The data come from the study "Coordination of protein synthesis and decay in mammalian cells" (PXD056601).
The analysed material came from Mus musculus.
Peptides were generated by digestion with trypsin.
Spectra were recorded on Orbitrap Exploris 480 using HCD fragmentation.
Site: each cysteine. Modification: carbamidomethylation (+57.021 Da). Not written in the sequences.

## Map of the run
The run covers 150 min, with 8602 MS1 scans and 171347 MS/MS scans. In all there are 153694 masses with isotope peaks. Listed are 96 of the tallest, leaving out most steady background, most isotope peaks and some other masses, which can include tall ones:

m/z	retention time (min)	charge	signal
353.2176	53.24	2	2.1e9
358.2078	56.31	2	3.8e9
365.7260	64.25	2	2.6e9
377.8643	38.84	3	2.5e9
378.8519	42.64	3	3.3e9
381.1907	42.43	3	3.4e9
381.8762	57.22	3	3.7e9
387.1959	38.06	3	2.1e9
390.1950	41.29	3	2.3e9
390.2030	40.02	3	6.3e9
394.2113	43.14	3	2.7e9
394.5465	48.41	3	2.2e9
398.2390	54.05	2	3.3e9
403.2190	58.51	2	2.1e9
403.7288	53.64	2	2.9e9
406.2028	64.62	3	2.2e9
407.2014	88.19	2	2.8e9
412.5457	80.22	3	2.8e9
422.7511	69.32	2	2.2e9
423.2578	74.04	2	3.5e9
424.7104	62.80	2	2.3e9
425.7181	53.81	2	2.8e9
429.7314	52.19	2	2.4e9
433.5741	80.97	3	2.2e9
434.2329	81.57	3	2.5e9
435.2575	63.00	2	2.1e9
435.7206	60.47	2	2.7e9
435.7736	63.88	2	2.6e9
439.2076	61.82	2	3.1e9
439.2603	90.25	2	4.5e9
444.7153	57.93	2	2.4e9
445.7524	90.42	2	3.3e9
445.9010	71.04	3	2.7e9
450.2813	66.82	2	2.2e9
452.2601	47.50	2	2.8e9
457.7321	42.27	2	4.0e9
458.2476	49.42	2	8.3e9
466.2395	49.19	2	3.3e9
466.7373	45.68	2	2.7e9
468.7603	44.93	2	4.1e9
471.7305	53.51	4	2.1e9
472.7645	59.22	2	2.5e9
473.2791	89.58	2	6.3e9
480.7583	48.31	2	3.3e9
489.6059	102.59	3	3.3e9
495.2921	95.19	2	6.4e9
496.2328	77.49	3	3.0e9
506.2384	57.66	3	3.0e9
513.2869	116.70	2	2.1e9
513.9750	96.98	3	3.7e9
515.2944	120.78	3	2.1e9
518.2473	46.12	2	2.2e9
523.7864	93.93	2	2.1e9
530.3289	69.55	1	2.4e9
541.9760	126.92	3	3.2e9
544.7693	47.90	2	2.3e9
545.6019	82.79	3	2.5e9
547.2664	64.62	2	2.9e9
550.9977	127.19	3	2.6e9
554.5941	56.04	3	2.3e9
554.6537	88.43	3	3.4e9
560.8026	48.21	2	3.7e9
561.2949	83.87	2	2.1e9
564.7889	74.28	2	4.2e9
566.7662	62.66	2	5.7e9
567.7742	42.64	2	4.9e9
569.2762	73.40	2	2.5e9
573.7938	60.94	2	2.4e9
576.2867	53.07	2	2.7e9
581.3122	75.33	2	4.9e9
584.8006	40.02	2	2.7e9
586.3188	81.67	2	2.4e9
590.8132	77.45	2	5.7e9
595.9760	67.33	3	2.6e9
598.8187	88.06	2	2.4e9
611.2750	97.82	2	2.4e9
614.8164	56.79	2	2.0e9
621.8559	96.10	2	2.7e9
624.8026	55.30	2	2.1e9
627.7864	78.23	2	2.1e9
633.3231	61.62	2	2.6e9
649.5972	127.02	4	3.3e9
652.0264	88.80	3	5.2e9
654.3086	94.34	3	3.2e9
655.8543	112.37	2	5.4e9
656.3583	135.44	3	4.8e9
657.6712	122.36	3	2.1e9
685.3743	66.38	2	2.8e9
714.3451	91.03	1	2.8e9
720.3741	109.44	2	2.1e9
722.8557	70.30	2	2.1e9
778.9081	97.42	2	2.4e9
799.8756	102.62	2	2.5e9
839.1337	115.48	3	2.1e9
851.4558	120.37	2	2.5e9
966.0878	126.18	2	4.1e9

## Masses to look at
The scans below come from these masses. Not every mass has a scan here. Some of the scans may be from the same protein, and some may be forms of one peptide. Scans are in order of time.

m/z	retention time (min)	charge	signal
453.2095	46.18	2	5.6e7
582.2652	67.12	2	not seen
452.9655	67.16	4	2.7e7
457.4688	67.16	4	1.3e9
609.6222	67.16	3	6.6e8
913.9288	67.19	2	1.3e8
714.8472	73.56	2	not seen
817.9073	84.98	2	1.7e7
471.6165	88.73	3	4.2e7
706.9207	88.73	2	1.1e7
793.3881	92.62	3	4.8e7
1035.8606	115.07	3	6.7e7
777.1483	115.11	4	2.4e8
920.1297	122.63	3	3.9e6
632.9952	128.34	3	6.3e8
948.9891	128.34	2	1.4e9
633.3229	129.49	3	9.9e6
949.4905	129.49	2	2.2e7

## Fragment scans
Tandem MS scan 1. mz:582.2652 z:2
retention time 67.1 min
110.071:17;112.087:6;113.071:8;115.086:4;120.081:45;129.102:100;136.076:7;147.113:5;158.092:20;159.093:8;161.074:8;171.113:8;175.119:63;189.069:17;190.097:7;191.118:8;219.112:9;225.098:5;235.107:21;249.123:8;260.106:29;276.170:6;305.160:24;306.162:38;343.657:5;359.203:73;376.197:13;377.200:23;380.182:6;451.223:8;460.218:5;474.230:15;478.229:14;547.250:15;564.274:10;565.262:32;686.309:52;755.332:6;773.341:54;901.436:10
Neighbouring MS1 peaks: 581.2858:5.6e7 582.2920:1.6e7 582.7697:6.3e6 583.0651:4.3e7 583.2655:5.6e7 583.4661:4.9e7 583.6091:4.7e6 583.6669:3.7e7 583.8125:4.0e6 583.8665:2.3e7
Ions assigned: y1 at 175.119; y3 at 359.203; y4 at 474.230; y6 at 686.309; y6(2+) at 343.657; y7 at 773.341; y8 at 901.436; y8(2+) at 451.223; b4 at 478.229; y1-17 at 158.092; y7-18 at 755.332; b4-18 at 460.218; a2 at 235.107; internal FK at 276.170; Imm-R-17 at 112.087; Imm-F at 120.081
Putative IDs:
* DFKSPDDPSR | 99%
Protein: Alpha-enolase (Eno1, P17182)

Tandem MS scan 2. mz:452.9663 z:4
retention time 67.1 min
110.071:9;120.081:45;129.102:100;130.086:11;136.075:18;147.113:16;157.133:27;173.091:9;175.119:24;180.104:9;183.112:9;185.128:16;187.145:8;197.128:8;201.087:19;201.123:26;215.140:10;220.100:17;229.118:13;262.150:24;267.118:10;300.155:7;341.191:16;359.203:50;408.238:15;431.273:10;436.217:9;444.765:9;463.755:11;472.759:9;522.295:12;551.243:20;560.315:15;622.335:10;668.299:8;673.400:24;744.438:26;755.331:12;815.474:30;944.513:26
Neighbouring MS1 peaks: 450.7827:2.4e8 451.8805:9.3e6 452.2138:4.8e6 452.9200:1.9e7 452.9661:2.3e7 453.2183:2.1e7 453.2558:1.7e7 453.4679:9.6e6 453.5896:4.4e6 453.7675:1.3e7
Ions assigned: y1 at 175.119; y2 at 262.150; y3 at 359.203; y3(2+) at 180.104; y6 at 668.299; y7 at 755.331; b4 at 436.217; b5 at 551.243; y3-18 at 341.191; y4-17(2+) at 220.100; b5-18(2+) at 267.118; Imm-F at 120.081; Imm-Y at 136.075
Putative IDs:
* SGKYDLDFKSPDD[Dehydrated]PSR | 20%
* SGKYDLDFKSPD[Dehydrated]DPSR | 20%
* none of these | 60%
The peaks do not settle the modification site.
Protein: Alpha-enolase (Eno1, P17182), if the peptide is right

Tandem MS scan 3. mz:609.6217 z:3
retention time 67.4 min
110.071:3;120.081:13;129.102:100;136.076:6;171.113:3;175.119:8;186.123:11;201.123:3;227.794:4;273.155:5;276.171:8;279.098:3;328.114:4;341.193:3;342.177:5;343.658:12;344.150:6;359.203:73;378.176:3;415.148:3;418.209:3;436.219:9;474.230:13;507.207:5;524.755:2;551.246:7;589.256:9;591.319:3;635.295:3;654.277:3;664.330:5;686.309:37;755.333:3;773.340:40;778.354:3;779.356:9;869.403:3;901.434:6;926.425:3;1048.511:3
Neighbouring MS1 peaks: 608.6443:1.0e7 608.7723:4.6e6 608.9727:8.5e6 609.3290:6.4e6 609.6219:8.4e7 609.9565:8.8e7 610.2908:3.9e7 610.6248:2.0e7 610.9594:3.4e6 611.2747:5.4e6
Against scan 1, this peptide measures about 663.33 Da heavier. Shared peaks include scan 1's y1, y3, y4, y6, y6(2+), y7 and y8.
Ions assigned: y1 at 175.119; y3 at 359.203; y4 at 474.230; y5 at 589.256; y6 at 686.309; y6(2+) at 343.658; y7 at 773.340; y8 at 901.434; y9 at 1048.511; y9(2+) at 524.755; b3 at 273.155; b4 at 436.219; b5 at 551.246; b6 at 664.330; b7 at 779.356; b8 at 926.425; y3-18 at 341.193; y3-17 at 342.177; y7-18 at 755.333; b4-18 at 418.209; internal GK at 186.123; internal FK at 276.171; internal YD at 279.098; internal PDD at 328.114; internal SPDD at 415.148; internal YDLD at 507.207; Imm-F at 120.081; Imm-Y at 136.076
Putative IDs:
* SGKYDLDFKSPDDPSR | 99%
Protein: Alpha-enolase (Eno1, P17182)

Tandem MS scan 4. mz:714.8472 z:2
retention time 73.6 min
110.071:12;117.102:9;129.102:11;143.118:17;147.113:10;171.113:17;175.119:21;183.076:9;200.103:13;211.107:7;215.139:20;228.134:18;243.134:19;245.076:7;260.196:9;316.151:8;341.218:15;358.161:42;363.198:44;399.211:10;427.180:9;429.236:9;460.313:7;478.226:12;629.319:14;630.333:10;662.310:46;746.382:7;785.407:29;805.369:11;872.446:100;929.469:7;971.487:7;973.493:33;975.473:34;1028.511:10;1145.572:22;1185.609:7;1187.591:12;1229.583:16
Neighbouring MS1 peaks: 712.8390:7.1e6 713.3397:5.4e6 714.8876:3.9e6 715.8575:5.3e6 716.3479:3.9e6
Ions assigned: y1 at 175.119; y3 at 399.211; y5 at 629.319; y7 at 785.407; y8 at 971.487; y9 at 1028.511; y11 at 1229.583; b2 at 200.103; b2-17 at 183.076; Imm-H at 110.071
Putative IDs:
* AQSNGWGVMVSHR | 99%
Protein: Alpha-enolase (Eno1, P17182) (or a close relative)

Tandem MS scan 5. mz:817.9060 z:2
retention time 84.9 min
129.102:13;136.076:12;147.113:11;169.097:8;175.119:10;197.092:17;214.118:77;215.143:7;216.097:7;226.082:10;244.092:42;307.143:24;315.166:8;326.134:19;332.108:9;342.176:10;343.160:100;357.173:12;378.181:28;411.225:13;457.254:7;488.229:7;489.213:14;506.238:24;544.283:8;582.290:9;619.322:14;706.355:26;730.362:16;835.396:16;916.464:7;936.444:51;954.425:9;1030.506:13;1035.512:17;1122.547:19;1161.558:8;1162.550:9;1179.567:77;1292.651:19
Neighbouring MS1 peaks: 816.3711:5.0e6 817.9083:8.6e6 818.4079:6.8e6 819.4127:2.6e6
Ions assigned: y1 at 147.113; y2 at 307.143; y3 at 378.181; y4 at 506.238; y5 at 619.322; y6 at 706.355; y7 at 835.396; y8 at 936.444; y9 at 1035.512; y10 at 1122.547; y11 at 1179.567; y12 at 1292.651; b2 at 214.118; b3 at 343.160; y1-18 at 129.102; y4-18 at 488.229; y4-17 at 489.213; y11-18 at 1161.558; b2-17 at 197.092; b3-17 at 326.134; b6-18 at 582.290; a3 at 315.166; internal NQ[Deamidated]-28 at 216.097; internal NQ[Deamidated] at 244.092
Putative IDs:
* VNQ[Deamidated]IGSVTESLQACK | 50%
* VNQ[Deamidated]IGSVTESIQACK | 50%
The sequence fits with Ile and with Leu.
Protein: Alpha-enolase (Eno1, P17182) (or a close relative)

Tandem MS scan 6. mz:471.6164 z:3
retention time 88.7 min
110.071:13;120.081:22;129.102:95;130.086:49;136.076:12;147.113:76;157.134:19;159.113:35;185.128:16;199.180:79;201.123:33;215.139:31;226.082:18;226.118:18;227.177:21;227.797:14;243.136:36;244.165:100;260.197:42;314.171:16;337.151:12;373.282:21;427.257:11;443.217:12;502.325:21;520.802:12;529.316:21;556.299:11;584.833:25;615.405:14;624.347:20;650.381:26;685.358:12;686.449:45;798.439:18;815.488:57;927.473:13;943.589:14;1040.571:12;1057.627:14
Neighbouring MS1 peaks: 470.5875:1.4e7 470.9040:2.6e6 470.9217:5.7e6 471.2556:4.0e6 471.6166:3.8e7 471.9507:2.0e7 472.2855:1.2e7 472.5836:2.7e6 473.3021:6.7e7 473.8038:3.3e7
Ions assigned: y1 at 147.113; y2 at 260.197; y3 at 373.282; y4 at 502.325; y5 at 615.405; y6 at 686.449; y7 at 815.488; y8 at 943.589; y9 at 1057.627; y9(2+) at 529.316; y11(2+) at 650.381; b2 at 227.177; b7 at 798.439; b9 at 1040.571; y1-18 at 129.102; y1-17 at 130.086; y9-17(2+) at 520.802; y10-18(2+) at 584.833; a2 at 199.180; internal AL-28 at 157.134; internal AL at 185.128; internal LE-28 at 215.139; internal LE at 243.136; internal EAL at 314.171; internal ALEL at 427.257; internal EALE at 443.217
Putative IDs:
* ILENKEALELLK | 99%
Protein: Alpha-enolase (Eno1, P17182)

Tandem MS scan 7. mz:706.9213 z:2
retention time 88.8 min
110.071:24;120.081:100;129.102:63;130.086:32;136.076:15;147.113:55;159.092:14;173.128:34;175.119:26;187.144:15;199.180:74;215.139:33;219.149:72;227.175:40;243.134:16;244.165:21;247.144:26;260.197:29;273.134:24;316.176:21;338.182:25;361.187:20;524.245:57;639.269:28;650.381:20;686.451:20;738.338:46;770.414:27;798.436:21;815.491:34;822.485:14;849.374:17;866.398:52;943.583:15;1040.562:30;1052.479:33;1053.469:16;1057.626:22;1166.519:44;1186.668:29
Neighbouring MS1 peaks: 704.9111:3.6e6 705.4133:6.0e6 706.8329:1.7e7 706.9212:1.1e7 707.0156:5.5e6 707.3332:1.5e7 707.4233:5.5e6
Same neutral mass as scan 6, in a different charge state and at about the same time. Recurring here: scan 6's b9, y1, y2, y6, y7, y8, y9 and y11(2+).
Ions assigned: y1 at 147.113; y2 at 260.197; y6 at 686.451; y7 at 815.491; y8 at 943.583; y9 at 1057.626; y10 at 1186.668; y11(2+) at 650.381; b2 at 227.175; b7 at 798.436; b9 at 1040.562; y1-18 at 129.102; y1-17 at 130.086; a2 at 199.180
Putative IDs:
* ILENKEALELLK | 99%
Protein: Alpha-enolase (Eno1, P17182)

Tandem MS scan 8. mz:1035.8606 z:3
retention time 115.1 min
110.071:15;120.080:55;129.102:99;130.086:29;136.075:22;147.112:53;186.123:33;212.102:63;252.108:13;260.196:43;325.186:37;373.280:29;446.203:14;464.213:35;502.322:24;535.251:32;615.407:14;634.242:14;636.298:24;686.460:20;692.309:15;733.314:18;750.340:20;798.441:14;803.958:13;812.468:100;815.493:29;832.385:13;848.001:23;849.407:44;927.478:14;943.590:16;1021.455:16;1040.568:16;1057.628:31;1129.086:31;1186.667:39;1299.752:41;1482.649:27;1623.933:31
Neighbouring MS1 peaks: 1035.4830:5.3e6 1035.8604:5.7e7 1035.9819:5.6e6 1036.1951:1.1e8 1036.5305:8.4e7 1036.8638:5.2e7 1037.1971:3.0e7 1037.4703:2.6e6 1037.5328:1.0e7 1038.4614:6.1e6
Compared with scan 7, the neutral mass is about 1692.73 Da heavier. Shared peaks include that scan's y1, y2, y7, y9 and y10.
Ions assigned: y1 at 147.112; y2 at 260.196; y3 at 373.280; y4 at 502.322; y5 at 615.407; y7 at 815.493; y9 at 1057.628; y10 at 1186.667; y11 at 1299.752; y14 at 1623.933; y14(2+) at 812.468; y21(2+) at 1129.086; b4 at 464.213; b5 at 535.251; b6 at 636.298; b7 at 750.340; b8 at 849.407; b10 at 1021.455; b15 at 1482.649; y1-18 at 129.102; y1-17 at 130.086; y14-17(2+) at 803.958; b4-18 at 446.203; b7-17 at 733.314; b8-17 at 832.385; internal GK at 186.123; internal PN at 212.102; internal PNI at 325.186; Imm-F at 120.080; Imm-Y at 136.075
Putative IDs:
* YGKDATNVGDEGGFAPNILENKEALELLK | 99%
Protein: Alpha-enolase (Eno1, P17182)

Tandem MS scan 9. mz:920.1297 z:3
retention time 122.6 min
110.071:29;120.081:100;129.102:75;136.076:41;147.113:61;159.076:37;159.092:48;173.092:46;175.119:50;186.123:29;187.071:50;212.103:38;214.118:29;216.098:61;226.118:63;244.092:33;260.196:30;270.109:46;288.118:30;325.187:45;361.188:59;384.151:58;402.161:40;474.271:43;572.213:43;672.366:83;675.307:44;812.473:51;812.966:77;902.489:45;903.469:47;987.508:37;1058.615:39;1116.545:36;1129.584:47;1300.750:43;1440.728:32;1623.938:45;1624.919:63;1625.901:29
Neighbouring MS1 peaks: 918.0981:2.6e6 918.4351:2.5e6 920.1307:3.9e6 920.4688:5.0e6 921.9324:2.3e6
Ions assigned: y1 at 147.113; y2 at 260.196; y9 at 1058.615; y11 at 1300.750; y14 at 1624.919; y14(2+) at 812.966; y21(2+) at 1129.584; b2 at 187.071; b3 at 288.118; b4 at 402.161; y1-18 at 129.102; b3-18 at 270.109; b4-18 at 384.151; a2 at 159.076; internal EGG at 244.092; internal PNI at 325.187; Imm-F at 120.081
Putative IDs:
* DATNVGDEGGFAPNILEN[Deamidated]KEALELLK | 75%
* none of these | 25%
Protein: Alpha-enolase (Eno1, P17182), if the peptide is right

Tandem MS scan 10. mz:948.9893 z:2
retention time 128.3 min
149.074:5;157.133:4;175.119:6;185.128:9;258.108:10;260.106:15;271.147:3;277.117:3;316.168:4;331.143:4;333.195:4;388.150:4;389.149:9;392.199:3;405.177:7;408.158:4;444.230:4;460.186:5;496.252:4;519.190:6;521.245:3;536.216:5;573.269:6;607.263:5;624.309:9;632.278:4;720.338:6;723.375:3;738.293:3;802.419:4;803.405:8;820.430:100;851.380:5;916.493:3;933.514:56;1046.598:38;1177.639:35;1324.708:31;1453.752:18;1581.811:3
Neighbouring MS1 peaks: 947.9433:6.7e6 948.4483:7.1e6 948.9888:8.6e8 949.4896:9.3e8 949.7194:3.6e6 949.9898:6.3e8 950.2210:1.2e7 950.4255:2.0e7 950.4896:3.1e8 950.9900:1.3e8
Ions assigned: y1 at 175.119; y4 at 496.252; y6 at 624.309; y7 at 723.375; y8 at 820.430; y9 at 933.514; y10 at 1046.598; y11 at 1177.639; y12 at 1324.708; y13 at 1453.752; y14 at 1581.811; b2 at 185.128; b3 at 316.168; b4 at 444.230; b5 at 573.269; b6 at 720.338; b7 at 851.380; y8-18 at 802.419; y8-17 at 803.405; y9-17 at 916.493; a2 at 157.133; internal QE at 258.108; internal MQ at 260.106; internal EF at 277.117; internal AMQ at 331.143; internal MQE at 389.149; internal FMI at 392.199; internal QEF at 405.177; internal EFM at 408.158; internal AMQE at 460.186; internal EFMI at 521.245; internal MQEF at 536.216
Putative IDs:
* LAMQEFMILPVGASSFR | 99%
Protein: Alpha-enolase (Eno1, P17182)

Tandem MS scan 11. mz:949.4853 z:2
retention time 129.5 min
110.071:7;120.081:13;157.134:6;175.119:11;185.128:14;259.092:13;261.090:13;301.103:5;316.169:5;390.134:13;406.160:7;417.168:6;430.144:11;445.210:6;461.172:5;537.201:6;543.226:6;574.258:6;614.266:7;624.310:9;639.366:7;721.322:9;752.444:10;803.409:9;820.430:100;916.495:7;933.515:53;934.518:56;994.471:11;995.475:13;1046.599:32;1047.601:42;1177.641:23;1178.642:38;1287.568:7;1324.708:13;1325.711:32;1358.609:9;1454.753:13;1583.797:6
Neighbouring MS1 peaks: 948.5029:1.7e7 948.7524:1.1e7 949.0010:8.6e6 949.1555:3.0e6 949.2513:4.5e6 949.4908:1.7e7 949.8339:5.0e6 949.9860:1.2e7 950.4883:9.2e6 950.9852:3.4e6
Against scan 10, the neutral mass is about 0.99 Da heavier. Shared peaks include scan 10's b3, y1, y6, y8, y9, y10, y11 and y12. Moved by the same mass: that scan's b4 to 445.210, b5 to 574.258, b6 to 721.322.
Ions assigned: y1 at 175.119; y6 at 624.310; y8 at 820.430; y9 at 933.515; y10 at 1046.599; y11 at 1177.641; y12 at 1324.708; b2 at 185.128; b3 at 316.169; b4 at 445.210; b5 at 574.258; b6 at 721.322; y8-17 at 803.409; y9-17 at 916.495; a2 at 157.134; internal Q[Deamidated]E at 259.092; internal MQ[Deamidated] at 261.090; internal MQ[Deamidated]E at 390.134; internal Q[Deamidated]EF at 406.160; internal AMQ[Deamidated]E at 461.172; internal MQ[Deamidated]EF at 537.201; Imm-F at 120.081; y9 M+1 at 934.518
Putative IDs:
* LAMQ[Deamidated]EFMILPVGASSFR | 98%
Protein: Alpha-enolase (Eno1, P17182)

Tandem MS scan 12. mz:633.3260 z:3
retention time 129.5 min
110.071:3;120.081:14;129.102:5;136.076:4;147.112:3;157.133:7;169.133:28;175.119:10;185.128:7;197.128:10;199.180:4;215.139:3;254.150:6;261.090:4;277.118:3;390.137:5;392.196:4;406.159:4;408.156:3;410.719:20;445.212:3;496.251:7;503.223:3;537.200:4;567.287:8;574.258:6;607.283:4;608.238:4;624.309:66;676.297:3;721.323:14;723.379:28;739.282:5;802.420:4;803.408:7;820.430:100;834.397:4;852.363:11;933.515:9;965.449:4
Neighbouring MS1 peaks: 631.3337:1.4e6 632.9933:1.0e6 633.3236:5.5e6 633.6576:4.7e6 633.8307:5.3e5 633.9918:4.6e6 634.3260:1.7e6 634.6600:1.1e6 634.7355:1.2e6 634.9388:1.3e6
The same neutral mass as scan 11, at another charge and at about the same time. The peaks in common include scan 11's b2, b4, b5, b6, y1, y6, y8 and y9.
Ions assigned: y1 at 175.119; y4 at 496.251; y5 at 567.287; y6 at 624.309; y7 at 723.379; y8 at 820.430; y8(2+) at 410.719; y9 at 933.515; b2 at 185.128; b4 at 445.212; b5 at 574.258; b6 at 721.323; b7 at 852.363; b8 at 965.449; y3-17 at 392.196; y6-17 at 607.283; y8-18 at 802.420; y8-17 at 803.408; a2 at 157.133; internal PV-28 at 169.133; internal PV at 197.128; internal PVG at 254.150; internal MQ[Deamidated] at 261.090; internal EF at 277.118; internal Q[Deamidated]EF at 406.159; internal EFM at 408.156; internal MQ[Deamidated]EF at 537.200; Imm-F at 120.081
Putative IDs:
* LAMQ[Deamidated]EFMILPVGASSFR | 98%
Protein: Alpha-enolase (Eno1, P17182)

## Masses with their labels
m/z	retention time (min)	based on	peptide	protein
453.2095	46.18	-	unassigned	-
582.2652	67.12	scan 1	DFKSPDDPSR	Eno1
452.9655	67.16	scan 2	SGKYDLDFKSPDD[Dehydrated]PSR (only a guess)	Eno1, if the peptide is right
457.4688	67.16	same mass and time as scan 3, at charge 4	SGKYDLDFKSPDDPSR	Eno1
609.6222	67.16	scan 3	SGKYDLDFKSPDDPSR	Eno1
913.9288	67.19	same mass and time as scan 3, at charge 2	SGKYDLDFKSPDDPSR	Eno1
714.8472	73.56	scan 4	AQSNGWGVMVSHR	Eno1 (or a close relative)
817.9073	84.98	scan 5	VNQ[Deamidated]IGSVTESLQACK (I or L uncertain)	Eno1 (or a close relative)
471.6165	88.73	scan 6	ILENKEALELLK	Eno1
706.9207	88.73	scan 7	ILENKEALELLK	Eno1
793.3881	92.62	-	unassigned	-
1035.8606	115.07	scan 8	YGKDATNVGDEGGFAPNILENKEALELLK	Eno1
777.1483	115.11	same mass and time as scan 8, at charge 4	YGKDATNVGDEGGFAPNILENKEALELLK	Eno1
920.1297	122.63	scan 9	DATNVGDEGGFAPNILEN[Deamidated]KEALELLK (uncertain)	Eno1, if the peptide is right
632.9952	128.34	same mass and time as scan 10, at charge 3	LAMQEFMILPVGASSFR	Eno1
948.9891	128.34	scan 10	LAMQEFMILPVGASSFR	Eno1
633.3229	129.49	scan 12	LAMQ[Deamidated]EFMILPVGASSFR	Eno1
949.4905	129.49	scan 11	LAMQ[Deamidated]EFMILPVGASSFR	Eno1

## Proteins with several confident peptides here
- Scans 1, 3, 4, 5, 6, 7, 8, 10, 11 and 12: 7 peptides of Alpha-enolase (Eno1, P17182). These scans cover residues 163-179, 200-228, 254-269, 344-358 and 360-372 of its 434 residues. 2 of the peptides could also come from a close relative. Scans 2 and 9 may belong here too.